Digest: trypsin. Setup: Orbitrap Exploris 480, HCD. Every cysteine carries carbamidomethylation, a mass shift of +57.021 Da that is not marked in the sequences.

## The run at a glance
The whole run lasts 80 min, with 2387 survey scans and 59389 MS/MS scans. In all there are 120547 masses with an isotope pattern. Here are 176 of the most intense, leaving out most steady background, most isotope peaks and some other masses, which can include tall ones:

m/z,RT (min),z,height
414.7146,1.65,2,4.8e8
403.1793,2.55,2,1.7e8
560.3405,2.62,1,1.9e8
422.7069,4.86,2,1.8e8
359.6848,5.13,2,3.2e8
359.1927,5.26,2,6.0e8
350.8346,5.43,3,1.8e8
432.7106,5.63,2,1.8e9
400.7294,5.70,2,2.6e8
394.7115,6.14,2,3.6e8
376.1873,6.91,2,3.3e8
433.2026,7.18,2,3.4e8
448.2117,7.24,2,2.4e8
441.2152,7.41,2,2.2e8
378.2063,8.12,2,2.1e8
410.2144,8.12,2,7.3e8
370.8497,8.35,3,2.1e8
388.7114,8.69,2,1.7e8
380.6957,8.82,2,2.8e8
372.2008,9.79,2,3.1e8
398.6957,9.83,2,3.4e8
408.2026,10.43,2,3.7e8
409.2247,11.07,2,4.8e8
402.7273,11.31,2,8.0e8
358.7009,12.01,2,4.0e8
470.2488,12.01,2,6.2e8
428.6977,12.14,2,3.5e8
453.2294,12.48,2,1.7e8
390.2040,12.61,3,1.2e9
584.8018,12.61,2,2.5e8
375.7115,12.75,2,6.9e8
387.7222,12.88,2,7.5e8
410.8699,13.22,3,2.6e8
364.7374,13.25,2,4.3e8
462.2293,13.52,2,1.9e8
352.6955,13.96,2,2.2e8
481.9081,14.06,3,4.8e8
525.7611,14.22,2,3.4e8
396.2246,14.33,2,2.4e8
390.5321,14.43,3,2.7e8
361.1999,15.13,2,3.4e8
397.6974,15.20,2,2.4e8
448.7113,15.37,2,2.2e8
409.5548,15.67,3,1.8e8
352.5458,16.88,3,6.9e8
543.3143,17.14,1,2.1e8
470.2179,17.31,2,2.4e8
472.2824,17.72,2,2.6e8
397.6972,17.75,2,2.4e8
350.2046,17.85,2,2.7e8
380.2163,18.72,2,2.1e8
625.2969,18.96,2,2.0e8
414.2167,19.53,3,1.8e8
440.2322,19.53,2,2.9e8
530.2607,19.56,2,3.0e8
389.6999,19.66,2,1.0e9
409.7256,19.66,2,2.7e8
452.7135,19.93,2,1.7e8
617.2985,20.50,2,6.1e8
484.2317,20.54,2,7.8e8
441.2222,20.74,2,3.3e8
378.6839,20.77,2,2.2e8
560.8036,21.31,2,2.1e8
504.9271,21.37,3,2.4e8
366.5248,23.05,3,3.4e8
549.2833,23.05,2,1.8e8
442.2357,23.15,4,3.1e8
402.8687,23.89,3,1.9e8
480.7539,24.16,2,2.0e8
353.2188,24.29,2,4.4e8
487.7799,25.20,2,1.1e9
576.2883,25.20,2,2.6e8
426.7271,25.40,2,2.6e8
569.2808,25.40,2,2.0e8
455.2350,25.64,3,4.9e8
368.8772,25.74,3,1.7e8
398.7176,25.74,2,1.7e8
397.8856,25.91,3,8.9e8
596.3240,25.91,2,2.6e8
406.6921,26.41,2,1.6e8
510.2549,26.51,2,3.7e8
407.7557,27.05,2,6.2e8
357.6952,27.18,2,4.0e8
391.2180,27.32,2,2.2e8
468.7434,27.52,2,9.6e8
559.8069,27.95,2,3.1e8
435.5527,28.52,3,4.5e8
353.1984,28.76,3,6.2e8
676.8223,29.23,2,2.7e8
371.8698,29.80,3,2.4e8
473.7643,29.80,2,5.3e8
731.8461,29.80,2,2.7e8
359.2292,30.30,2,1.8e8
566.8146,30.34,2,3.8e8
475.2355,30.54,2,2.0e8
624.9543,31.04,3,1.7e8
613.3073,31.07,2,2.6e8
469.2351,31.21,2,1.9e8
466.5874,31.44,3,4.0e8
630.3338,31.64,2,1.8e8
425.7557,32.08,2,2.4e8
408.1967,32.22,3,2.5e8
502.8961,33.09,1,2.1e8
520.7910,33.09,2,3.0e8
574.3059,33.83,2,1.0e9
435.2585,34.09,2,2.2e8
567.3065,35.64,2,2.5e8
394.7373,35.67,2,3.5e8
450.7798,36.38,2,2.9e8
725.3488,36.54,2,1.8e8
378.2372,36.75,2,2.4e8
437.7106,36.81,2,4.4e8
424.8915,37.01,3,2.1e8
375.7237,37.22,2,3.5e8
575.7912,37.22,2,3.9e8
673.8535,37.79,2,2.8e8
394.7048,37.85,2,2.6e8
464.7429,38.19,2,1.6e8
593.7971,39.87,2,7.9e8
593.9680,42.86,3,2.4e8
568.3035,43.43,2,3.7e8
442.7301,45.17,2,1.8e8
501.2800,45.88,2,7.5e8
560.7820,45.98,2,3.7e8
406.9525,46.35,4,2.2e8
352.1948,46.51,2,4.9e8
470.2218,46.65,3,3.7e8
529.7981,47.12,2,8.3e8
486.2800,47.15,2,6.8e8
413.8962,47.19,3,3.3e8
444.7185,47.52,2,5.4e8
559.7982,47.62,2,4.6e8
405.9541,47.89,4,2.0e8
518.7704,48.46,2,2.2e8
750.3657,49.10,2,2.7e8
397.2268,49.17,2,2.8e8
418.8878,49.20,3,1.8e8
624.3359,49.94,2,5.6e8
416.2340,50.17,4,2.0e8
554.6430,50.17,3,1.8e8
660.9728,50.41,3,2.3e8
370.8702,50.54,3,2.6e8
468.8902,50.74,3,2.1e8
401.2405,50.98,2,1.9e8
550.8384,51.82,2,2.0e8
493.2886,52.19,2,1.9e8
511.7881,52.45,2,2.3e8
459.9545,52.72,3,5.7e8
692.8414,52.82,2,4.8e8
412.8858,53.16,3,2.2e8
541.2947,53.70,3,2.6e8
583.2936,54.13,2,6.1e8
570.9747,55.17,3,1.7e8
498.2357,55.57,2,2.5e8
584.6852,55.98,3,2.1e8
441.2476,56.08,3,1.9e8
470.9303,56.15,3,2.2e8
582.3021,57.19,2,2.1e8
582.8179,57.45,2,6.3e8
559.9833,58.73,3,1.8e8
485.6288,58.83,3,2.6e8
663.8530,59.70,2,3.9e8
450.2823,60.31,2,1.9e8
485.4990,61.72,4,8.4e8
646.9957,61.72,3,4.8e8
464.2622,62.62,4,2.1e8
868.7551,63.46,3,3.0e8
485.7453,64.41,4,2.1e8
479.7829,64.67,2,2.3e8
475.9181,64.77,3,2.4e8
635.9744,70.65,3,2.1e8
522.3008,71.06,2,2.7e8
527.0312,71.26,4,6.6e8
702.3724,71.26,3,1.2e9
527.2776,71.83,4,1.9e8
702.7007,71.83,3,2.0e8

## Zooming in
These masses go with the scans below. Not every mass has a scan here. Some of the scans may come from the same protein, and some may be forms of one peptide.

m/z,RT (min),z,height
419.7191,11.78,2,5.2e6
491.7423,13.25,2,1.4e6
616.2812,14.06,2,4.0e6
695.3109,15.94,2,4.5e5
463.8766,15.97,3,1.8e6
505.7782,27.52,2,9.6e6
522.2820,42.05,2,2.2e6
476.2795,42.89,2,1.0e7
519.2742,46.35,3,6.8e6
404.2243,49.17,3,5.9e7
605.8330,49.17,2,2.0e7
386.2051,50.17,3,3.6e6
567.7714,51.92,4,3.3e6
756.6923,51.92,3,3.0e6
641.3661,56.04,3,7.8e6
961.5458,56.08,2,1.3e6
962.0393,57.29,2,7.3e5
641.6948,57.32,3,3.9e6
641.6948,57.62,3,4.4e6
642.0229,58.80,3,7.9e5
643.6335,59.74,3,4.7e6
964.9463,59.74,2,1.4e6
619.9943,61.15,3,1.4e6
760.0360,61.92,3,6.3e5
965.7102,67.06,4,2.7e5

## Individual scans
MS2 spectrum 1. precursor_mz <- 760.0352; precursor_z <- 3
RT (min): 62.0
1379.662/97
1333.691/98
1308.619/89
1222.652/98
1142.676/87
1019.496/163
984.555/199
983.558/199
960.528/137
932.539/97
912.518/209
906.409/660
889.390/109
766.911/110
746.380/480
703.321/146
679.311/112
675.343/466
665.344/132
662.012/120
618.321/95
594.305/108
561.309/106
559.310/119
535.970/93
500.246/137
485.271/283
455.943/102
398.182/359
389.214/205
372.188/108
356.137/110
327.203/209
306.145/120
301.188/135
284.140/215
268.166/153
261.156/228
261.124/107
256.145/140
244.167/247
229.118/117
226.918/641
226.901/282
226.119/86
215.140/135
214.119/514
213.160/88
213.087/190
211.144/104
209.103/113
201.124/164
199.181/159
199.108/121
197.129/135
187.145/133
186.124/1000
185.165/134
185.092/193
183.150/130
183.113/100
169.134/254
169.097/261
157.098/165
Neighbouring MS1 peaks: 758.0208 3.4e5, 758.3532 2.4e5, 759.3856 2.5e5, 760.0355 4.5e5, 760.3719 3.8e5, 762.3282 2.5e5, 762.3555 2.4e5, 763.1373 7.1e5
Peak identities: 261.16 is y3+ +GGK, 389.21 is y4+ +Q, 618.32 is y6+ +TQ, 675.34 is y7+ +G, 746.38 is y8+ +A, 906.41 is y9+ +C, 1019.50 is y10+ +L, 1308.62 is y13+ +STT, 1379.66 is y14+ +A, 306.15 is b3+ +AAY, 703.32 is b6+ +PWN, 186.12 is y2-H2O+, 372.19 is y4-NH3+, 500.25 is y5-NH3+, 889.39 is y9-NH3+, 268.17 is PVA internal, 398.18 is PWN internal, 594.31 is PWNPV internal, 665.34 is PWNPVA internal
Proposed peptide: AAYPWNPVASTTLCAGTQQGGK (very strong)

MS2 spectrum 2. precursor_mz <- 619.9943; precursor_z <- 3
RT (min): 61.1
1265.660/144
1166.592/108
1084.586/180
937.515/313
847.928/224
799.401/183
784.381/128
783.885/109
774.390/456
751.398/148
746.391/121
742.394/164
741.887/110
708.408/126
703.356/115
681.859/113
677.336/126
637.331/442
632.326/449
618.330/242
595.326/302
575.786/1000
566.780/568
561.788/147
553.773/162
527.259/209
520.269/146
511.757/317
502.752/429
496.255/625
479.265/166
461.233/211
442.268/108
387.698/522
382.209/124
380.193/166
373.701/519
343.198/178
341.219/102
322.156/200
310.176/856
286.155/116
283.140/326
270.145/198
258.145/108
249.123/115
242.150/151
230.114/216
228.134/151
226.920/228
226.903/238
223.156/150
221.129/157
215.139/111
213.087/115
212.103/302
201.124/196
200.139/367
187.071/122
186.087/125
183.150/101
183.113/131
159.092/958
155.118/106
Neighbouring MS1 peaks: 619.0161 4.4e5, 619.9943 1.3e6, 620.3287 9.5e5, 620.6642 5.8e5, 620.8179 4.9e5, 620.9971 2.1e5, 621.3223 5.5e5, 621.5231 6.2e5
Peak identities: 310.18 is y2+ +YK, 496.26 is y3+ +W, 595.33 is y4+ +V, 708.41 is y5+ +I, 937.52 is y7+ +TQ, 1084.59 is y8+ +F, 380.19 is b4+, 479.27 is b5+ +V, 637.33 is b7+ +TG, 774.39 is b8+ +H, 387.70 is b8++, 461.23 is b9++ +F, 511.76 is b10++ +T, 575.79 is b11++ +Q, 632.33 is b12++ +I, 681.86 is b13++ +V, 502.75 is b10-H2O++, 566.78 is b11-H2O++, 847.93 is b15-NH3++, 746.39 is a8+, 183.11 is VT-H2O internal, 186.09 is NA internal, 201.12 is VT internal, 212.10 is PN internal, 221.13 is FT-CO internal, 230.11 is TQ internal, 242.15 is QI internal, 249.12 is FT internal, 258.15 is VTG internal, 283.14 is PNA internal, 286.16 is VW internal, 341.22 is QIV internal, 343.20 is TQI internal, 382.21 is PNAV internal, 442.27 is TQIV internal, 159.09 is Imm-W
Proposed peptide: PPNAVTGHFTQIVWYK (very strong)

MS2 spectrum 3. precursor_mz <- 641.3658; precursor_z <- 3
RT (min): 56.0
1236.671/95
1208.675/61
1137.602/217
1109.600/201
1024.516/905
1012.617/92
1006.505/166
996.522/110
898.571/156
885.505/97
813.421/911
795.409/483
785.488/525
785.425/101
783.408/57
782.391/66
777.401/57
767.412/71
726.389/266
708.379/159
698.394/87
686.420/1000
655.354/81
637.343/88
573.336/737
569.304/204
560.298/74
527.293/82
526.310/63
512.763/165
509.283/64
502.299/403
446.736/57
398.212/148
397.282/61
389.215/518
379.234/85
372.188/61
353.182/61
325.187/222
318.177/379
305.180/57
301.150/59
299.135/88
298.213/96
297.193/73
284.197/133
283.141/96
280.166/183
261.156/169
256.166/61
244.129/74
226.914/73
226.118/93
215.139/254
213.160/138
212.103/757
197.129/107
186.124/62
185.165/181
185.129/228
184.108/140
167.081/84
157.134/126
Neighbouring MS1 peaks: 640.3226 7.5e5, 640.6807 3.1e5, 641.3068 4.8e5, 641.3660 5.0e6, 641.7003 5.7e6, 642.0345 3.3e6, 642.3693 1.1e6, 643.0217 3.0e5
Peak identities: 261.16 is y2+ +NK, 318.18 is y3+ +G, 389.22 is y4+ +A, 502.30 is y5+ +L, 573.34 is y6+ +A, 686.42 is y7+ +I, 785.49 is y8+ +V, 898.57 is y9+ +I, 1012.62 is y10+ +N, 527.29 is b4+, 655.35 is b5+ +Q, 726.39 is b6+ +A, 813.42 is b7+ +S, 1024.52 is b9+ +PN, 512.76 is b9++, 1137.60 is b10+ +I, 569.30 is b10++, 1236.67 is b11+ +V, 244.13 is y2-NH3+, 301.15 is y3-NH3+, 372.19 is y4-NH3+, 353.18 is b3-H2O+, 509.28 is b4-H2O+, 637.34 is b5-H2O+, 708.38 is b6-H2O+, 795.41 is b7-H2O+, 398.21 is b7-H2O++, 446.74 is b8-H2O++, 1006.51 is b9-H2O+, 560.30 is b10-H2O++, 215.14 is a2+, 698.39 is a6+, 785.43 is a7+, 996.52 is a9+, 1109.60 is a10+, 1208.68 is a11+, 157.13 is IA-CO internal, 184.11 is PN-CO internal, 185.13 is IA internal, 185.17 is IV-CO internal, 212.10 is PN internal, 213.16 is IV internal, 256.17 is ALA internal, 284.20 is VIA internal, 298.21 is IAL internal, 299.14 is SPN internal, 325.19 is PNI internal, 397.28 is IVIA internal, 526.31 is LQRQ internal
Proposed peptide: ELQRQASPNIVIALAGNK (very strong)

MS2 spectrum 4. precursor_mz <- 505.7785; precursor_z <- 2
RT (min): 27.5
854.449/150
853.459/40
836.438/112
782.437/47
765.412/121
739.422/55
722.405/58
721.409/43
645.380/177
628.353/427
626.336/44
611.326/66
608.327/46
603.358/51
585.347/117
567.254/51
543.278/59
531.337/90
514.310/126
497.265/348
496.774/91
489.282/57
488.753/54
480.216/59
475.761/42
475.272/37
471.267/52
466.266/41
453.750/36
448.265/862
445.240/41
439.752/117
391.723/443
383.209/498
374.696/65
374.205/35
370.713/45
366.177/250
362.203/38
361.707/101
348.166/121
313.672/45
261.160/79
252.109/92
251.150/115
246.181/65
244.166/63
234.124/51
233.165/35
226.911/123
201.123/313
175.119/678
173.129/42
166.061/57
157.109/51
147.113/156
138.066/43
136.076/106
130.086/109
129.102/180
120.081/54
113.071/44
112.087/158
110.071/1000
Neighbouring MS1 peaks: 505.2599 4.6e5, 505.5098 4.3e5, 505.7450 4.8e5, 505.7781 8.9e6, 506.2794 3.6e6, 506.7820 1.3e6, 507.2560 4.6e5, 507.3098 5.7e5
Peak identities: 175.12 is y1+ +R, 531.34 is y4+ +SLR, 645.38 is y5+ +N, 782.44 is y6+ +H, 391.72 is y6++, 448.27 is y7++ +L, 366.18 is b3+ +DLH, 480.22 is b4+ +N, 567.25 is b5+ +S, 836.44 is b7+ +LR, 157.11 is y1-H2O+, 514.31 is y4-NH3+, 628.35 is y5-NH3+, 765.41 is y6-NH3+, 383.21 is y6-NH3++, 439.75 is y7-NH3++, 348.17 is b3-H2O+, 201.12 is a2+, 496.77 is precursor-H2O++, 497.27 is precursor-NH3++, 251.15 is LH internal, 252.11 is HN internal, 471.27 is NSLR internal, 110.07 is Imm-H, 112.09 is Imm-R-NH3
Proposed peptide: DLHNSLRR (very strong)

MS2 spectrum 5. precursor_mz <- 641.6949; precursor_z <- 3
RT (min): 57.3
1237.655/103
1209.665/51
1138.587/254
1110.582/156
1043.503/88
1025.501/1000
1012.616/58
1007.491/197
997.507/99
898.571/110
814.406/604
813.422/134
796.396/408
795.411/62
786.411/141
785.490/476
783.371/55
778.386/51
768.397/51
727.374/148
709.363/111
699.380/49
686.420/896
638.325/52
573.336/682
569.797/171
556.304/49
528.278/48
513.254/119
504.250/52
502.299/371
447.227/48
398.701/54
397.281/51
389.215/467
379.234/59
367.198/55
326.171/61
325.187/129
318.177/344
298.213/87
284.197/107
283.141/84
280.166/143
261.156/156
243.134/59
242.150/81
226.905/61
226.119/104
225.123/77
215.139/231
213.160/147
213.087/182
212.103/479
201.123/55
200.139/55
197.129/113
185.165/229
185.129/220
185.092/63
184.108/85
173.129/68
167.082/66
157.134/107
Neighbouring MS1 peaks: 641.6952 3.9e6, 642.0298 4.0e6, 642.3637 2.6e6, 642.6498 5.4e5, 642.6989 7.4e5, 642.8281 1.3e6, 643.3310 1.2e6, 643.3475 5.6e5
Relative to scan 3, this peptide measures about 0.99 Da heavier. Shared peaks include scan 3's y3+, y4+, y5+, y6+, y7+, y8+, y9+ and y10+. Moved by the same mass, divided by the ion's charge: that scan's b4+ to 528.28, b6+ to 727.37, b7+ to 814.41, b9+ to 1025.50, b9++ to 513.25.
Peak identities: 261.16 is y2+ +NK, 318.18 is y3+ +G, 389.22 is y4+ +A, 502.30 is y5+ +L, 573.34 is y6+ +A, 686.42 is y7+ +I, 785.49 is y8+ +V, 898.57 is y9+ +I, 1012.62 is y10+ +N, 243.13 is b2+ +EL, 528.28 is b4+ +Q[+0.9840]R, 727.37 is b6+ +QA, 814.41 is b7+ +S, 1025.50 is b9+ +PN, 513.25 is b9++, 1138.59 is b10+ +I, 569.80 is b10++, 1237.66 is b11+ +V, 556.30 is y6-NH3+, 225.12 is b2-H2O+, 638.33 is b5-H2O+, 709.36 is b6-H2O+, 796.40 is b7-H2O+, 398.70 is b7-H2O++, 447.23 is b8-H2O++, 1007.49 is b9-H2O+, 504.25 is b9-H2O++, 215.14 is a2+, 699.38 is a6+, 786.41 is a7+, 997.51 is a9+, 1209.67 is a11+, 157.13 is IA-CO internal, 167.08 is SP-H2O internal, 184.11 is PN-CO internal, 185.09 is SP internal, 185.13 is IA internal, 185.17 is IV-CO internal, 212.10 is PN internal, 213.16 is IV internal, 242.15 is LAG internal, 284.20 is VIA internal, 298.21 is IAL internal, 325.19 is PNI internal, 397.28 is IVIA internal
Proposed peptide: ELQ[+0.9840]RQASPNIVIALAGNK (strong); ELQRQ[+0.9840]ASPNIVIALAGNK (very weak)
These differ only in where the modification sits.

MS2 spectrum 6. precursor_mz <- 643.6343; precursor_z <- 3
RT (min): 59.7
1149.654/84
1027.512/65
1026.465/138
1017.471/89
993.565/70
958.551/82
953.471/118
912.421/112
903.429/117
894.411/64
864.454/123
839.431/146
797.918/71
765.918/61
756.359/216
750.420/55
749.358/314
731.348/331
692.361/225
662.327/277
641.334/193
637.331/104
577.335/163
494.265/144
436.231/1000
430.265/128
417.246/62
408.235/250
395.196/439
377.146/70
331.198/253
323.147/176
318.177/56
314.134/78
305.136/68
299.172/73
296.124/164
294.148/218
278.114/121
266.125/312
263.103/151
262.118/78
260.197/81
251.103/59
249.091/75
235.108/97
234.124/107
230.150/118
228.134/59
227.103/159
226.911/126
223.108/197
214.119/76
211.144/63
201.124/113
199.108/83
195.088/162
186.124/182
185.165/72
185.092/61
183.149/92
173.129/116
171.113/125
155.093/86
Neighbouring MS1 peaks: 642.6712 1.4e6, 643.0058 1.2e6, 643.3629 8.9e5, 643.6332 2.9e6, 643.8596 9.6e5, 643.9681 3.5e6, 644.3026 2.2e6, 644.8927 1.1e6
Peak identities: 294.15 is y2+ +M[+15.9949]K, 395.20 is y3+ +T, 494.27 is y4+ +V, 641.33 is y5+ +F, 756.36 is y6+ +D, 903.43 is y7+ +F, 1017.47 is y8+ +N, 266.13 is b2+ +HQ, 323.15 is b3+ +G, 436.23 is b4+ +L, 662.33 is b6+ +PE, 749.36 is b7+ +S, 912.42 is b8+ +Y, 1026.47 is b9+ +N, 230.15 is y2-CH4SO+, 331.20 is y3-CH4SO+, 430.27 is y4-CH4SO+, 577.34 is y5-CH4SO+, 692.36 is y6-CH4SO+, 839.43 is y7-CH4SO+, 953.47 is y8-CH4SO+, 305.14 is b3-H2O+, 731.35 is b7-H2O+, 894.41 is b8-H2O+, 408.24 is a4+, 171.11 is GL internal, 173.13 is VT-CO internal, 183.15 is LP-CO internal, 199.11 is PE-CO internal, 201.12 is VT internal, 211.14 is LP internal, 223.11 is SY-CO internal, 227.10 is PE internal, 234.12 is NF-CO internal, 235.11 is FD-CO internal, 249.09 is TM[+15.9949] internal, 251.10 is SY internal, 262.12 is NF internal, 263.10 is FD internal, 278.11 is YN internal, 296.12 is PES-H2O internal, 299.17 is QGL internal, 314.13 is PES internal, 377.15 is NFD internal
Proposed peptide: HQGLPESYNFDFVTM[+15.9949]K (very strong)

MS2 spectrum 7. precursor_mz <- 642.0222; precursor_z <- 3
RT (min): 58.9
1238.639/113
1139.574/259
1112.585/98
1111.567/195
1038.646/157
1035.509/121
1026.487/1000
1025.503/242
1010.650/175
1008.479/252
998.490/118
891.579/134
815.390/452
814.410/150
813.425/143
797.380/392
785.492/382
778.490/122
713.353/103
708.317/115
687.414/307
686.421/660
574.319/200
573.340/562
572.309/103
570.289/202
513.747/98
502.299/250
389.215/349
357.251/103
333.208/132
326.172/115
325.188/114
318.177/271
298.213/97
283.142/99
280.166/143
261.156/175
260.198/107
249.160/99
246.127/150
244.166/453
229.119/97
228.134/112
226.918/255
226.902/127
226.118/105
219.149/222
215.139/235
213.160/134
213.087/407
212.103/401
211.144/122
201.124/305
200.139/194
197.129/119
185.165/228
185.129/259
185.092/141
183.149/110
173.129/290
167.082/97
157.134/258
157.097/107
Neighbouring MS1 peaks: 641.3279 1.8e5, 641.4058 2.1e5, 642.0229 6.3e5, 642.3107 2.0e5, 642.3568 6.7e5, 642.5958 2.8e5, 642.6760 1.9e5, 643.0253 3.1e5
Compared with scan 5, this peptide measures about 0.98 Da heavier. Recurring here: that scan's y2+, y3+, y4+, y5+, y6+, y7+ and y8+. Shifted by that mass, divided by the ion's charge: scan 5's b7+ to 815.39, b9+ to 1026.49, b9++ to 513.75, b10+ to 1139.57, b10++ to 570.29.
Peak identities: 261.16 is y2+ +NK, 318.18 is y3+ +G, 389.22 is y4+ +A, 502.30 is y5+ +L, 573.34 is y6+ +A, 686.42 is y7+ +I, 785.49 is y8+ +V, 815.39 is b7+, 1026.49 is b9+ +PN, 513.75 is b9++, 1139.57 is b10+ +I, 570.29 is b10++, 1238.64 is b11+ +V, 797.38 is b7-H2O+, 1008.48 is b9-H2O+, 215.14 is a2+, 998.49 is a9+, 157.10 is SP-CO internal, 157.13 is IA-CO internal, 167.08 is SP-H2O internal, 185.09 is SP internal, 185.13 is IA internal, 185.17 is IV-CO internal, 200.14 is NI-CO internal, 212.10 is PN internal, 213.16 is IV internal, 228.13 is NI internal, 298.21 is IAL internal, 325.19 is PNI internal
Proposed peptide: ELQ[+0.9840]RQ[+0.9840]ASPNIVIALAGNK (moderate)

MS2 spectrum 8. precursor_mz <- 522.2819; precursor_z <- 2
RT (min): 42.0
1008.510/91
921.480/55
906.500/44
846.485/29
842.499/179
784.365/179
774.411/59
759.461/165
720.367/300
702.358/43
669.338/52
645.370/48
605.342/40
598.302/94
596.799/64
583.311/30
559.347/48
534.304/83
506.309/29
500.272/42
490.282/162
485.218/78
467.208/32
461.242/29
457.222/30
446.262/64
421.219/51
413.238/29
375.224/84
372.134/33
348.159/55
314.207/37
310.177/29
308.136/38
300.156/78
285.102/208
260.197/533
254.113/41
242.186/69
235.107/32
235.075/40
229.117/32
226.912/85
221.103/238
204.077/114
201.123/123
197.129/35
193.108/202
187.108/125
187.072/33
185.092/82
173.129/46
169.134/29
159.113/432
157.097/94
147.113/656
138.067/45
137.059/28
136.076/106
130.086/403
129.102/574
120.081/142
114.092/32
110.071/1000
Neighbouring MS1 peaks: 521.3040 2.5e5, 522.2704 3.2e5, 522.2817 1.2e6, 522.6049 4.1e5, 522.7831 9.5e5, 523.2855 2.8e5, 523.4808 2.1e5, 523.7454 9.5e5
Peak identities: 147.11 is y1+ +K, 260.20 is y2+ +L, 375.22 is y3+ +D, 446.26 is y4+ +A, 559.35 is y5+ +L, 759.46 is y7+ +SL, 906.50 is y8+ +M[+15.9949], 285.10 is b2+ +HM[+15.9949], 372.13 is b3+ +S, 485.22 is b4+ +L, 598.30 is b5+ +L, 669.34 is b6+ +A, 784.37 is b7+ +D, 129.10 is y1-H2O+, 130.09 is y1-NH3+, 242.19 is y2-H2O+, 842.50 is y8-CH4SO+, 221.10 is b2-CH4SO+, 308.14 is b3-CH4SO+, 421.22 is b4-CH4SO+, 467.21 is b4-H2O+, 534.30 is b5-CH4SO+, 605.34 is b6-CH4SO+, 720.37 is b7-CH4SO+, 457.22 is a4+, 490.28 is precursor-CH4SO++, 173.13 is SL-CO internal, 187.07 is AD internal, 201.12 is SL internal, 229.12 is DL internal, 235.08 is M[+15.9949]S internal, 300.16 is LAD internal, 314.21 is SLL internal, 348.16 is M[+15.9949]SL internal, 413.24 is LLAD internal, 461.24 is M[+15.9949]SLL internal, 110.07 is Imm-H
Proposed peptide: HM[+15.9949]SLLADLK (very strong)

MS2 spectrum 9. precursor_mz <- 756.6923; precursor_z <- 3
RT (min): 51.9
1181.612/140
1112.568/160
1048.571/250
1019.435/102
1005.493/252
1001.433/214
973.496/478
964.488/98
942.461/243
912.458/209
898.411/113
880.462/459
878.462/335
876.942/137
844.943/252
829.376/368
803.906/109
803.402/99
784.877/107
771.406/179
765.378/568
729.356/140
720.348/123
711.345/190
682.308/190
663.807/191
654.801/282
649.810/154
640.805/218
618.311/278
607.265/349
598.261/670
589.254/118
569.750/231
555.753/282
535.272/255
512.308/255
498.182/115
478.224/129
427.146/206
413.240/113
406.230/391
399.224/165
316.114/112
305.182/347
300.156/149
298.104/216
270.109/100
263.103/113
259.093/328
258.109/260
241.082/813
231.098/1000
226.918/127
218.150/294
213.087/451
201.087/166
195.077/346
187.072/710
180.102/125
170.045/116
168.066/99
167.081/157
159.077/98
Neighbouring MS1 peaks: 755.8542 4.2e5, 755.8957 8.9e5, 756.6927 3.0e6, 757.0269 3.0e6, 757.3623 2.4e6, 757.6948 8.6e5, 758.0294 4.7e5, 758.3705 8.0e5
Peak identities: 218.15 is y2+ +AK, 305.18 is y3+ +S, 406.23 is y4+ +T, 535.27 is y5+ +E, 682.31 is y6+ +M[+15.9949], 829.38 is y7+ +F, 942.46 is y8+ +I, 1112.57 is y10+ +GL, 803.40 is y14++, 876.94 is y15++ +F, 912.46 is y16++ +A, 1005.49 is y18++ +GE, 259.09 is b2+ +EE, 316.11 is b3+ +G, 1019.44 is b9+, 607.27 is b11++ +HG, 663.81 is b12++ +L, 720.35 is b13++ +I, 618.31 is y6-CH4SO+, 765.38 is y7-CH4SO+, 878.46 is y8-CH4SO+, 1048.57 is y10-CH4SO+, 771.41 is y14-CH4SO++, 844.94 is y15-CH4SO++, 880.46 is y16-CH4SO++, 973.50 is y18-CH4SO++, 241.08 is b2-H2O+, 298.10 is b3-H2O+, 427.15 is b4-H2O+, 498.18 is b5-H2O+, 1001.43 is b9-H2O+, 569.75 is b10-H2O++, 598.26 is b11-H2O++, 654.80 is b12-H2O++, 711.35 is b13-H2O++, 784.88 is b14-H2O++, 231.10 is a2+, 159.08 is SA internal, 187.07 is EG internal, 201.09 is EA internal, 258.11 is GEA internal, 803.91 is y14++ isotope
Proposed peptide: EEGEAFAREHGLIFM[+15.9949]ETSAK (very strong)

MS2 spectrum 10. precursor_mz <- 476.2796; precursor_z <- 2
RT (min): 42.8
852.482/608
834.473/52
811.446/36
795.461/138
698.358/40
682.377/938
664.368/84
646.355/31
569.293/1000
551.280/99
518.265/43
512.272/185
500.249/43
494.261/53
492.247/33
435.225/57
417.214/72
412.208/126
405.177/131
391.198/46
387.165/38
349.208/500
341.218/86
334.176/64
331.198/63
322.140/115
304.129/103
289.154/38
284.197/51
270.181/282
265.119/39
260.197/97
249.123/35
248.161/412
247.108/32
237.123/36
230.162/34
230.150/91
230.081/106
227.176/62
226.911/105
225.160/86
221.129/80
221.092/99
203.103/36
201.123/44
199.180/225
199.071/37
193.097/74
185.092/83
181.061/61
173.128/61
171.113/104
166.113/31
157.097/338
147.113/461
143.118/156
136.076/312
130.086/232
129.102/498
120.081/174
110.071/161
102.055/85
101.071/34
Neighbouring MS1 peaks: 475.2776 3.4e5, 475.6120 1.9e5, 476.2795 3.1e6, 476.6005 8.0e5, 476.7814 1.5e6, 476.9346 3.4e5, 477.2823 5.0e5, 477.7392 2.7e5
Peak identities: 147.11 is y1+ +K, 248.16 is y2+ +T, 349.21 is y3+ +T, 512.27 is y4+ +Y, 569.29 is y5+ +G, 682.38 is y6+ +I, 795.46 is y7+ +I, 852.48 is y8+ +G, 157.10 is b2+ +VG, 270.18 is b3+ +I, 130.09 is y1-NH3+, 230.15 is y2-H2O+, 331.20 is y3-H2O+, 494.26 is y4-H2O+, 551.28 is y5-H2O+, 664.37 is y6-H2O+, 834.47 is y8-H2O+, 129.10 is a2+, 143.12 is GI-CO internal, 171.11 is GI internal, 185.09 is TT-H2O internal, 193.10 is GY-CO internal, 199.18 is II-CO internal, 203.10 is TT internal, 221.09 is GY internal, 227.18 is II internal, 237.12 is YT-CO internal, 247.11 is YT-H2O internal, 265.12 is YT internal, 284.20 is GII internal, 304.13 is GYT-H2O internal, 322.14 is GYT internal, 334.18 is IGY internal, 341.22 is GIIG internal, 435.23 is IGYT internal, 136.08 is Imm-Y
Proposed peptide: VGIIGYTTK (very strong)

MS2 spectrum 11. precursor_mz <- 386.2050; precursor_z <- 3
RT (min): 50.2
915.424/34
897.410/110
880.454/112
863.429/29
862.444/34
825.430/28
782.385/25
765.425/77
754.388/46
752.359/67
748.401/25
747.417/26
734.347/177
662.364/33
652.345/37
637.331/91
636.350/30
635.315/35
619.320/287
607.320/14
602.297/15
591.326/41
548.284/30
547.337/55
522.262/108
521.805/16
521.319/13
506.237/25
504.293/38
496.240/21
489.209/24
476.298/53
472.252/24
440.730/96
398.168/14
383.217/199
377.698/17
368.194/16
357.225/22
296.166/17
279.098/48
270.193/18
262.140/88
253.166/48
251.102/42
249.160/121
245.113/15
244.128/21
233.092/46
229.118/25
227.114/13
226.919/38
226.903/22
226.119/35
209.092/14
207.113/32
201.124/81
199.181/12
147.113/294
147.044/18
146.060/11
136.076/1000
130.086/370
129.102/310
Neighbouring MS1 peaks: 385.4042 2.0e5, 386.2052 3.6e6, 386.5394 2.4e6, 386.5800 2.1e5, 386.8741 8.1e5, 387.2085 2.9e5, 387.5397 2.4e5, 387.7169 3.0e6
Peak identities: 147.11 is y1+ +K, 262.14 is y2+ +D, 496.24 is y4+ +SF, 652.35 is y5+ +R, 765.43 is y6+ +L, 383.22 is y6++, 880.45 is y7+ +D, 440.73 is y7++, 522.26 is y8++ +Y, 748.40 is b6+, 129.10 is y1-H2O+, 130.09 is y1-NH3+, 244.13 is y2-H2O+, 245.11 is y2-NH3+, 635.32 is y5-NH3+, 747.42 is y6-H2O+, 862.44 is y7-H2O+, 863.43 is y7-NH3+, 249.16 is a2+, 201.12 is DL-CO internal, 229.12 is DL internal, 251.10 is YD-CO internal, 270.19 is LR internal, 279.10 is YD internal, 357.23 is LRS internal, 472.25 is DLRS internal, 504.29 is LRSF internal, 506.24 is RSFD internal, 548.28 is YDLR internal, 136.08 is Imm-Y
Proposed peptide: LYDLRSFDK (very strong)

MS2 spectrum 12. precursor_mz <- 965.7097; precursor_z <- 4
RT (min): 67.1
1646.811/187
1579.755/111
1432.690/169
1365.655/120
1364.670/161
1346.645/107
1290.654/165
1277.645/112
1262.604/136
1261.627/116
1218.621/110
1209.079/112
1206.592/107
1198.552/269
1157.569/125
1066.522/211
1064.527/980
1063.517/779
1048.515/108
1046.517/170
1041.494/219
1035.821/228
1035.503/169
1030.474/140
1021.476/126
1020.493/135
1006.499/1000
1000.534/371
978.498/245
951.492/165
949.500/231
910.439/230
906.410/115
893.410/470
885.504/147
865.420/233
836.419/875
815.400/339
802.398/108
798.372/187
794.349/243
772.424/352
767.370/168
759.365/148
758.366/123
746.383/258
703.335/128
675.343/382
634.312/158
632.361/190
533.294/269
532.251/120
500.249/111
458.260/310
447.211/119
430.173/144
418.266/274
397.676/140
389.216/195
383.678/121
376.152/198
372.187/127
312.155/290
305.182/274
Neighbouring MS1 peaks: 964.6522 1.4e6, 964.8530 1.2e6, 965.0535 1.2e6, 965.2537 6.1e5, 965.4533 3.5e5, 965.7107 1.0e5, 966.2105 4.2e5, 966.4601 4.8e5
Peak identities: 305.18 is y3+ +GTK, 418.27 is y4+ +L, 533.29 is y5+ +D, 632.36 is y6+ +V, 836.42 is y8+ +GM[+15.9949], 949.50 is y9+ +I, 1064.53 is y10+ +D, 1277.65 is y12+ +NV, 1364.67 is y13+ +S, 1579.76 is y15+ +SQ, 634.31 is b5+, 794.35 is b6+ +C, 397.68 is b6++, 893.41 is b7+ +V, 447.21 is b7++, 1006.50 is b8+ +L, 1063.52 is b9+ +G, 1261.63 is b11+ +PT, 1432.69 is b13+ +GN, 767.37 is b14++ +T, 1646.81 is b15+ +I, 772.42 is y8-CH4SO+, 885.50 is y9-CH4SO+, 1000.53 is y10-CH4SO+, 1046.52 is y10-H2O+, 1346.65 is y13-H2O+, 758.37 is b14-H2O++, 815.40 is b15-NH3++, 865.42 is a7+, 978.50 is a8+
Proposed peptide: CGRLFCVLGPTGNTISCQATSSQSNVDIGM[+15.9949]VDLGTK (very strong)

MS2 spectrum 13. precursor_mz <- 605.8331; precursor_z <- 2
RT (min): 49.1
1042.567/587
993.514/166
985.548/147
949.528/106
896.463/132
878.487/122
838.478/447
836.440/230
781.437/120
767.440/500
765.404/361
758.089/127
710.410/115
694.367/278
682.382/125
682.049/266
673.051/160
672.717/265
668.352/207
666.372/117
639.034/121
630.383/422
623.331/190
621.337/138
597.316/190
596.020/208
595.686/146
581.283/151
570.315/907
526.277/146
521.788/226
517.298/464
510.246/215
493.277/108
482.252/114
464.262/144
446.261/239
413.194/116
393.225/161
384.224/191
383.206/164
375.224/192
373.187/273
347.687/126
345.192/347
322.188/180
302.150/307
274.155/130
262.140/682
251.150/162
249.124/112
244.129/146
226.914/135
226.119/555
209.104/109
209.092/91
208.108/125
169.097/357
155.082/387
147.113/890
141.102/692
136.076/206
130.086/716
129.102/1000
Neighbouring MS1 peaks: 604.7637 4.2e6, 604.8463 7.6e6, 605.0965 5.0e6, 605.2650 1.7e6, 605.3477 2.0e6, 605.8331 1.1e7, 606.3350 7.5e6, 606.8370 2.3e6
Peak identities: 147.11 is y1+ +K, 262.14 is y2+ +D, 375.22 is y3+ +L, 446.26 is y4+ +A, 517.30 is y5+ +A, 630.38 is y6+ +L, 767.44 is y7+ +H, 384.22 is y7++, 838.48 is y8+ +A, 985.55 is y9+ +F, 493.28 is y9++, 1042.57 is y10+ +G, 521.79 is y10++, 570.32 is y11++ +P, 169.10 is b2+ +AP, 226.12 is b3+ +G, 373.19 is b4+ +F, 581.28 is b6+ +AH, 694.37 is b7+ +L, 347.69 is b7++, 765.40 is b8+ +A, 383.21 is b8++, 836.44 is b9+ +A, 949.53 is b10+ +L, 129.10 is y1-H2O+, 130.09 is y1-NH3+, 244.13 is y2-H2O+, 208.11 is b3-H2O+, 141.10 is a2+, 345.19 is a4+, 666.37 is a7+, 597.32 is precursor-NH3++, 155.08 is PG internal, 209.10 is AH internal, 251.15 is HL internal, 302.15 is PGF internal, 322.19 is AHL internal, 393.23 is AHLA internal, 413.19 is GFAH internal, 510.25 is PGFAH internal, 623.33 is PGFAHL internal
Proposed peptide: APGFAHLAALDK (very strong)

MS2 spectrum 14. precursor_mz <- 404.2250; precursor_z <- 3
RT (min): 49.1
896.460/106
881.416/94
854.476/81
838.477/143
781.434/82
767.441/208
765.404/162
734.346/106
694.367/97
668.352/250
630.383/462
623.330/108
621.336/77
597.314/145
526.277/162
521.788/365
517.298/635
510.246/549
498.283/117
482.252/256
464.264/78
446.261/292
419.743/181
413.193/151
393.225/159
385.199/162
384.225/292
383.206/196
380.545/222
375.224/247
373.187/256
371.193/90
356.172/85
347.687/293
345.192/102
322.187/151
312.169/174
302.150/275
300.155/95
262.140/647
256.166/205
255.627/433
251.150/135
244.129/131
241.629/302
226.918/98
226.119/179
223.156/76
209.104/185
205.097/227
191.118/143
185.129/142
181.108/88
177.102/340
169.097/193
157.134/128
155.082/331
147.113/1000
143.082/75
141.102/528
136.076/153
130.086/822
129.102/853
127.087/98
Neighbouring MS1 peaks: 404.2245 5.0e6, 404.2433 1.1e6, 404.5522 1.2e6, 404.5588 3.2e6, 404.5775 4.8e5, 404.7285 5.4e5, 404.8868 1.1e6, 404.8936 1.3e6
Same neutral mass as scan 13, at another charge and at about the same time. Shared peaks include scan 13's y3+, y4+, y5+, y6+, y7+, y7++, y8+ and y10++.
Peak identities: 147.11 is y1+ +K, 262.14 is y2+ +D, 375.22 is y3+ +L, 446.26 is y4+ +A, 517.30 is y5+ +A, 630.38 is y6+ +L, 767.44 is y7+ +H, 384.23 is y7++, 838.48 is y8+ +A, 419.74 is y8++, 521.79 is y10++ +GF, 380.55 is y11+++ +P, 169.10 is b2+ +AP, 226.12 is b3+ +G, 373.19 is b4+ +F, 694.37 is b7+ +AHL, 347.69 is b7++, 765.40 is b8+ +A, 383.21 is b8++, 129.10 is y1-H2O+, 130.09 is y1-NH3+, 244.13 is y2-H2O+, 141.10 is a2+, 345.19 is a4+, 127.09 is PG-CO internal, 143.08 is AA internal, 155.08 is PG internal, 157.13 is LA-CO internal, 177.10 is GF-CO internal, 181.11 is AH-CO internal, 185.13 is LA internal, 205.10 is GF internal, 209.10 is AH internal, 223.16 is HL-CO internal, 251.15 is HL internal, 256.17 is LAA internal, 300.16 is ALD internal, 302.15 is PGF internal, 322.19 is AHL internal, 356.17 is FAH internal, 371.19 is AALD internal, 393.23 is AHLA internal, 413.19 is GFAH internal, 510.25 is PGFAH internal, 623.33 is PGFAHL internal
Proposed peptide: APGFAHLAALDK (very strong)

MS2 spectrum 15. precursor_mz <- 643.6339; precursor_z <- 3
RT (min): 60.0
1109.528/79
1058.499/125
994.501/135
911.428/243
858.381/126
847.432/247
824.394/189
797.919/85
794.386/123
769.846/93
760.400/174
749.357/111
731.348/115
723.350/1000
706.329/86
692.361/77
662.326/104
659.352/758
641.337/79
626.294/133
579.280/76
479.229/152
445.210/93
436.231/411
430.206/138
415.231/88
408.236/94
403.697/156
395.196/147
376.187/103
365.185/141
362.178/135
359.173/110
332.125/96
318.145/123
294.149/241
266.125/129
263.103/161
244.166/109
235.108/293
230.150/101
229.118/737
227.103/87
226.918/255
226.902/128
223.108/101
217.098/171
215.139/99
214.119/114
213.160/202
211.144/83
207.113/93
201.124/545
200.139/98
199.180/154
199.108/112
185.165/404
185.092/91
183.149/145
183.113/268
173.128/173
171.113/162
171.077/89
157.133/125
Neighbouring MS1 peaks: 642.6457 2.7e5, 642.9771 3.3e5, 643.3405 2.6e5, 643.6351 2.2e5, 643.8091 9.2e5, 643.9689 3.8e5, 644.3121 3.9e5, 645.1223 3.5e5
Same precursor as scan 6 and at about the same time. Shared peaks include that scan's b2+, b4+, b6+, b7+, y2+, y3+ and y5+.
Peak identities: 294.15 is y2+ +M[+15.9949]K, 395.20 is y3+ +T, 641.34 is y5+ +FV, 266.13 is b2+ +HQ, 436.23 is b4+ +GL, 662.33 is b6+ +PE, 749.36 is b7+ +S, 230.15 is y2-CH4SO+, 692.36 is y6-CH4SO+, 731.35 is b7-H2O+, 408.24 is a4+
Proposed peptide: HQGLPESYNFDFVTM[+15.9949]K (strong)

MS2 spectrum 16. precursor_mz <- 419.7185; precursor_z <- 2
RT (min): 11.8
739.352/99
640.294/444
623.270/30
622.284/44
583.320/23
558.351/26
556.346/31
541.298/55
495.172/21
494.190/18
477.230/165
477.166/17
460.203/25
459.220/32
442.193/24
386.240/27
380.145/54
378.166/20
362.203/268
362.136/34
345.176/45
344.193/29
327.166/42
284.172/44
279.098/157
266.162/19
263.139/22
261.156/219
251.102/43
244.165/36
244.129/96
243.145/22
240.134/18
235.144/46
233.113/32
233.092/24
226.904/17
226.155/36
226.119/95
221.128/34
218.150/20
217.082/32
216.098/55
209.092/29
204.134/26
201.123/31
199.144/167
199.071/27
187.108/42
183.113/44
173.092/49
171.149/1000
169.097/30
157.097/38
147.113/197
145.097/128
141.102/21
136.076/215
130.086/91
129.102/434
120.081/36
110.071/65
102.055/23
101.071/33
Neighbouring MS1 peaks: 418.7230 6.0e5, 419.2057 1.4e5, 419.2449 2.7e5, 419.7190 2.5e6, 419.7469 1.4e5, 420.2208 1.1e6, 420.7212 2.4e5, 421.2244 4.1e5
Peak identities: 147.11 is y1+ +K, 204.13 is y2+ +G, 261.16 is y3+ +G, 477.23 is y5+ +ES, 640.29 is y6+ +Y, 199.14 is b2+ +VV, 362.20 is b3+ +Y, 129.10 is y1-H2O+, 130.09 is y1-NH3+, 187.11 is y2-NH3+, 243.15 is y3-H2O+, 244.13 is y3-NH3+, 459.22 is y5-H2O+, 460.20 is y5-NH3+, 622.28 is y6-H2O+, 623.27 is y6-NH3+, 344.19 is b3-H2O+, 171.15 is a2+, 199.07 is ES-H2O internal, 217.08 is ES internal, 235.14 is VY-CO internal, 263.14 is VY internal, 362.14 is YES-H2O internal, 380.15 is YES internal, 102.06 is Imm-E, 136.08 is Imm-Y
Proposed peptide: VVYESGGK (strong)

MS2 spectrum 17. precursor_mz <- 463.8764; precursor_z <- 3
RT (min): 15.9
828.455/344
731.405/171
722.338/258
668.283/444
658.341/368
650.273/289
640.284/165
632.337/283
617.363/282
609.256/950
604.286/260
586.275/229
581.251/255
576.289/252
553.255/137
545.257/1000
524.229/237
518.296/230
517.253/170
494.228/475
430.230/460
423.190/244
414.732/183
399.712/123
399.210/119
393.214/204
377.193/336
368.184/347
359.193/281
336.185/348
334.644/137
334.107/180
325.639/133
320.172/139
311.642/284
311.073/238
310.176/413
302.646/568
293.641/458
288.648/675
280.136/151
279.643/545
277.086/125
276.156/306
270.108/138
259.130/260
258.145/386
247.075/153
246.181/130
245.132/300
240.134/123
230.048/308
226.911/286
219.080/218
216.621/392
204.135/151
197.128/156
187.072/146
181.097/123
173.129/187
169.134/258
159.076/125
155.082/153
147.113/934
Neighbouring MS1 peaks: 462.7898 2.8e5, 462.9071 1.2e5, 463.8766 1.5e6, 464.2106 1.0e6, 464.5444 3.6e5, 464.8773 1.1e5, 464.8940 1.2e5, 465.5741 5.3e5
Peak identities: 147.11 is y1+ +K, 276.16 is y2+ +E, 423.19 is y3+ +M[+15.9949], 494.23 is y4+ +A, 609.26 is y5+ +D, 722.34 is y6+ +L, 320.17 is b2+ +YR, 377.19 is b3+ +G, 524.23 is b4+ +M[+15.9949], 581.25 is b5+ +G, 668.28 is b6+ +S, 334.64 is b6++, 258.15 is y2-H2O+, 259.13 is y2-NH3+, 359.19 is y3-CH4SO+, 430.23 is y4-CH4SO+, 545.26 is y5-CH4SO+, 658.34 is y6-CH4SO+, 517.25 is b5-CH4SO+, 604.29 is b6-CH4SO+, 650.27 is b6-H2O+, 325.64 is b6-H2O++, 553.26 is a5+, 640.28 is a6+, 334.11 is DAM[+15.9949] internal
Proposed peptide: YRGM[+15.9949]GSLDAM[+15.9949]EK (very strong)

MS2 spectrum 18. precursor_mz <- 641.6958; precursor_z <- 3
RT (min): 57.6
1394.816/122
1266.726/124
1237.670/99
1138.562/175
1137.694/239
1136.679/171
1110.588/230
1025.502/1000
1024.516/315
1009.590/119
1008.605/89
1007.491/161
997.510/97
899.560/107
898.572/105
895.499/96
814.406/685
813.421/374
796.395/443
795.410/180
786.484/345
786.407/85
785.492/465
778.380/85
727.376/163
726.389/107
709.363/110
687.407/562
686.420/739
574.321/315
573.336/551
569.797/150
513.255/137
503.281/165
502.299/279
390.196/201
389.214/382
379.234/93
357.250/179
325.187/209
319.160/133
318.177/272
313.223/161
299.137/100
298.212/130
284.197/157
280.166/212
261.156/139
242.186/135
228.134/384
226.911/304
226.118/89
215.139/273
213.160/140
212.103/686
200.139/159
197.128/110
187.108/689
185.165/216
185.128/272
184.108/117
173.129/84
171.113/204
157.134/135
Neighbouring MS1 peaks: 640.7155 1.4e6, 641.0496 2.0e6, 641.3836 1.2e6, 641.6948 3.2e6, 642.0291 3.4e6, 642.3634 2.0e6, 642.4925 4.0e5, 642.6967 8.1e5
Peak identities: 261.16 is y2+ +NK, 318.18 is y3+ +G, 389.21 is y4+ +A, 502.30 is y5+ +L, 573.34 is y6+ +A, 686.42 is y7+ +I, 785.49 is y8+ +V, 898.57 is y9+ +I, 727.38 is b6+, 814.41 is b7+ +S, 1025.50 is b9+ +PN, 513.26 is b9++, 569.80 is b10++ +I, 709.36 is b6-H2O+, 796.40 is b7-H2O+, 1007.49 is b9-H2O+, 215.14 is a2+, 786.41 is a7+, 997.51 is a9+, 284.20 is VIA internal, 298.21 is IAL internal, 299.14 is SPN internal, 325.19 is PNI internal
Proposed peptide: ELQRQ[+0.9840]ASPNIVIALAGNK (weak); ELQ[+0.9840]RQASPNIVIALAGNK (very weak); ELQRQASPN[+0.9840]IVIALAGNK (very weak)
These differ only in where the modification sits.

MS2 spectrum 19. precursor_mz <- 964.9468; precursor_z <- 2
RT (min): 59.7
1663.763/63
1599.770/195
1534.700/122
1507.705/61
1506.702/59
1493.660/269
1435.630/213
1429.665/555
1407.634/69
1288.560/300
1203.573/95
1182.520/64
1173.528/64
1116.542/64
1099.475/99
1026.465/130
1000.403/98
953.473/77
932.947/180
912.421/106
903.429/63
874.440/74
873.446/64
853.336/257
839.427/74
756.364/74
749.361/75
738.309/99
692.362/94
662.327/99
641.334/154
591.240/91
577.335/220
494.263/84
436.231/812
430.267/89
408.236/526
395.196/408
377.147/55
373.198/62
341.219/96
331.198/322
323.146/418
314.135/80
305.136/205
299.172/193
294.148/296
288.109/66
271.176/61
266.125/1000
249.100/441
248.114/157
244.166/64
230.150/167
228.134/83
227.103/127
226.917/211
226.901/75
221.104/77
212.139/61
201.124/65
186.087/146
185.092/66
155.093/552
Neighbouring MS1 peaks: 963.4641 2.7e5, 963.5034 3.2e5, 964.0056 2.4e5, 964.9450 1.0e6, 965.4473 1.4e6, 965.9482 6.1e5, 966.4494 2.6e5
The same neutral mass as scan 15, at another charge and at about the same time. Recurring here: that scan's b2+, b4+, b6+, b7+, y2+, y3+ and y5+.
Peak identities: 294.15 is y2+ +M[+15.9949]K, 395.20 is y3+ +T, 494.26 is y4+ +V, 641.33 is y5+ +F, 756.36 is y6+ +D, 903.43 is y7+ +F, 1493.66 is y12+, 1663.76 is y14+ +GL, 266.13 is b2+ +HQ, 323.15 is b3+ +G, 436.23 is b4+ +L, 662.33 is b6+ +PE, 749.36 is b7+ +S, 912.42 is b8+ +Y, 1026.47 is b9+ +N, 1173.53 is b10+ +F, 1288.56 is b11+ +D, 1435.63 is b12+ +F, 1534.70 is b13+ +V, 230.15 is y2-CH4SO+, 331.20 is y3-CH4SO+, 430.27 is y4-CH4SO+, 577.34 is y5-CH4SO+, 692.36 is y6-CH4SO+, 839.43 is y7-CH4SO+, 953.47 is y8-CH4SO+, 1116.54 is y9-CH4SO+, 1203.57 is y10-CH4SO+, 1429.67 is y12-CH4SO+, 1599.77 is y14-CH4SO+, 248.11 is b2-H2O+, 249.10 is b2-NH3+, 305.14 is b3-H2O+, 408.24 is a4+, 1407.63 is a12+, 1506.70 is a13+, 932.95 is precursor-CH4SO++, 186.09 is QG internal, 201.12 is VT internal, 227.10 is PE internal, 299.17 is QGL internal, 314.14 is PES internal, 377.15 is NFD internal, 591.24 is PESYN internal, 738.31 is PESYNF internal, 1507.71 is a13+ isotope
Proposed peptide: HQGLPESYNFDFVTM[+15.9949]K (very strong)

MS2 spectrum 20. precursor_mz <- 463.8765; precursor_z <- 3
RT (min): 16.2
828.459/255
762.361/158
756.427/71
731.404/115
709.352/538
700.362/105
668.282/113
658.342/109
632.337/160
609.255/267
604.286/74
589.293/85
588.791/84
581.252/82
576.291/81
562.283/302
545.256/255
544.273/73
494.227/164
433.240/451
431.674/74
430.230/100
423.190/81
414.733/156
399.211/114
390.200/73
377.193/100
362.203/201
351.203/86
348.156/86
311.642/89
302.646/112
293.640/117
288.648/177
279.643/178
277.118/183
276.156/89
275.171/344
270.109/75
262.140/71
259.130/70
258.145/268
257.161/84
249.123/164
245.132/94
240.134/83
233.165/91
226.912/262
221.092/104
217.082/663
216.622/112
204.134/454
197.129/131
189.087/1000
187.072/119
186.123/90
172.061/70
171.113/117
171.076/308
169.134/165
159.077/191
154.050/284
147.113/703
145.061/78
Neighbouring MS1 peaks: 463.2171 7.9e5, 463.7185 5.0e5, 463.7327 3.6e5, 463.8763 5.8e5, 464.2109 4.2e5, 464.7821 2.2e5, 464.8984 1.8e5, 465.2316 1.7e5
Same precursor as scan 17 and at about the same time. Shared peaks include that scan's b3+, b5+, b6+, y1+, y2+, y3+, y4+ and y5+.
Peak identities: 147.11 is y1+ +K, 276.16 is y2+ +E, 423.19 is y3+ +M[+15.9949], 494.23 is y4+ +A, 609.26 is y5+ +D, 377.19 is b3+ +YRG, 581.25 is b5+ +M[+15.9949]G, 668.28 is b6+ +S, 258.15 is y2-H2O+, 259.13 is y2-NH3+, 430.23 is y4-CH4SO+, 545.26 is y5-CH4SO+, 658.34 is y6-CH4SO+, 604.29 is b6-CH4SO+
Proposed peptide: YRGM[+15.9949]GSLDAM[+15.9949]EK (very strong)

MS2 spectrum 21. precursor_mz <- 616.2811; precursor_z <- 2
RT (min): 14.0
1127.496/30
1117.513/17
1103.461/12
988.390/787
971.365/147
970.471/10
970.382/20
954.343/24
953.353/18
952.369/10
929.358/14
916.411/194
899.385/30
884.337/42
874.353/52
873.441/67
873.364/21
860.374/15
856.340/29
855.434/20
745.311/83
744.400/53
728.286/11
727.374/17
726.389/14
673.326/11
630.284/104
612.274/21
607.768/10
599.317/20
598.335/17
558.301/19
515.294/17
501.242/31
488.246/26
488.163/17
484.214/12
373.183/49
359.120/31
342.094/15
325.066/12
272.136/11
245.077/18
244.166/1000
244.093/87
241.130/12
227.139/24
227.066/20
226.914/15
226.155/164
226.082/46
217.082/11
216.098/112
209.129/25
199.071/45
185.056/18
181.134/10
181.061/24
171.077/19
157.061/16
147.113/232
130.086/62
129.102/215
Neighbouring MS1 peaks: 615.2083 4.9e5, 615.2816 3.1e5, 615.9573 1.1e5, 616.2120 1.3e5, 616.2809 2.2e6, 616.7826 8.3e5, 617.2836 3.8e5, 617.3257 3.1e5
Peak identities: 147.11 is y1+ +K, 244.17 is y2+ +P, 515.29 is y4+ +RD, 744.40 is y6+ +QT, 873.44 is y7+ +E, 1117.51 is y9+ +ED, 244.09 is b2+ +NE, 359.12 is b3+ +D, 488.16 is b4+ +E, 873.36 is b7+ +QTR, 988.39 is b8+ +D, 129.10 is y1-H2O+, 130.09 is y1-NH3+, 226.16 is y2-H2O+, 227.14 is y2-NH3+, 598.34 is y5-H2O+, 599.32 is y5-NH3+, 726.39 is y6-H2O+, 727.37 is y6-NH3+, 855.43 is y7-H2O+, 226.08 is b2-H2O+, 227.07 is b2-NH3+, 342.09 is b3-NH3+, 856.34 is b7-NH3+, 970.38 is b8-H2O+, 971.37 is b8-NH3+, 216.10 is a2+, 607.77 is precursor-NH3++, 217.08 is ED-CO internal, 245.08 is ED internal, 272.14 is RD internal, 373.18 is TRD internal, 501.24 is QTRD internal
Proposed peptide: NEDEQTRDPK (very strong)

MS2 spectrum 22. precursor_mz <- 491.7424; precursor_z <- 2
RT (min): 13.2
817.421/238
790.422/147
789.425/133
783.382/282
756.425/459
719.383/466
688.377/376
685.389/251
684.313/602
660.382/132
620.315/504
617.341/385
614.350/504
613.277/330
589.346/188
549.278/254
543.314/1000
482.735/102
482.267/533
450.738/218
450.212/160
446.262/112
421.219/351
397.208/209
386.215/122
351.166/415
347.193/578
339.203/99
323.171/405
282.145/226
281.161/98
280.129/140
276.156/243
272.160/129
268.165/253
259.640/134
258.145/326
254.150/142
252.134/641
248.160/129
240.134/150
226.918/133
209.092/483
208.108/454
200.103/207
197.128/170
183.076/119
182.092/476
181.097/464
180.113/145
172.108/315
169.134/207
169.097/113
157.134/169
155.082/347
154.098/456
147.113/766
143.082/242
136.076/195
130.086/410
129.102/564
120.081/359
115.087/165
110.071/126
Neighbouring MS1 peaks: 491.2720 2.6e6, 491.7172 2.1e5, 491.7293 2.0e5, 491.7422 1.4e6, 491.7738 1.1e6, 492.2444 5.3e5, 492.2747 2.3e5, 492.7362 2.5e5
Peak identities: 450.21 is y3+ +RQM[+15.9949], 613.28 is y4+ +Y, 684.31 is y5+ +A, 783.38 is y6+ +V, 200.10 is b2+ +QA, 386.22 is y3-CH4SO+, 549.28 is y4-CH4SO+, 620.32 is y5-CH4SO+, 719.38 is y6-CH4SO+, 790.42 is y7-CH4SO+, 182.09 is b2-H2O+, 183.08 is b2-NH3+, 281.16 is b3-H2O+, 282.15 is b3-NH3+, 172.11 is a2+, 482.74 is precursor-H2O++, 136.08 is Imm-Y
Proposed peptide: QAVAYRQM[+15.9949] (very strong)

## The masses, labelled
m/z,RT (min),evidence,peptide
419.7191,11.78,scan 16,VVYESGGK
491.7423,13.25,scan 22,QAVAYRQM[+15.9949]
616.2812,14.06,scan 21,NEDEQTRDPK
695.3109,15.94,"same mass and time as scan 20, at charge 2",YRGM[+15.9949]GSLDAM[+15.9949]EK
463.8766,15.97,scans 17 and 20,YRGM[+15.9949]GSLDAM[+15.9949]EK
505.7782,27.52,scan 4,DLHNSLRR
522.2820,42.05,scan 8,HM[+15.9949]SLLADLK
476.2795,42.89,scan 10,VGIIGYTTK
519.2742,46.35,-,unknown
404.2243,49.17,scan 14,APGFAHLAALDK
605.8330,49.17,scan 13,APGFAHLAALDK
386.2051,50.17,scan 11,LYDLRSFDK
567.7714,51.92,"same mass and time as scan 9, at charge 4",EEGEAFAREHGLIFM[+15.9949]ETSAK
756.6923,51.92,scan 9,EEGEAFAREHGLIFM[+15.9949]ETSAK
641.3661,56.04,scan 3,ELQRQASPNIVIALAGNK
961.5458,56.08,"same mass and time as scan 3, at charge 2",ELQRQASPNIVIALAGNK
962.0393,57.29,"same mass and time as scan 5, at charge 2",ELQ[+0.9840]RQASPNIVIALAGNK (site uncertain)
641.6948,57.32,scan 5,ELQ[+0.9840]RQASPNIVIALAGNK (site uncertain)
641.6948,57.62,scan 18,ELQRQ[+0.9840]ASPNIVIALAGNK (site uncertain)
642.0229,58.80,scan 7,ELQ[+0.9840]RQ[+0.9840]ASPNIVIALAGNK (uncertain)
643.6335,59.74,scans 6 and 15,HQGLPESYNFDFVTM[+15.9949]K
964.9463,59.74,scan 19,HQGLPESYNFDFVTM[+15.9949]K
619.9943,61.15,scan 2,PPNAVTGHFTQIVWYK
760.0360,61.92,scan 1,AAYPWNPVASTTLCAGTQQGGK
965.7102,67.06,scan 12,CGRLFCVLGPTGNTISCQATSSQSNVDIGM[+15.9949]VDLGTK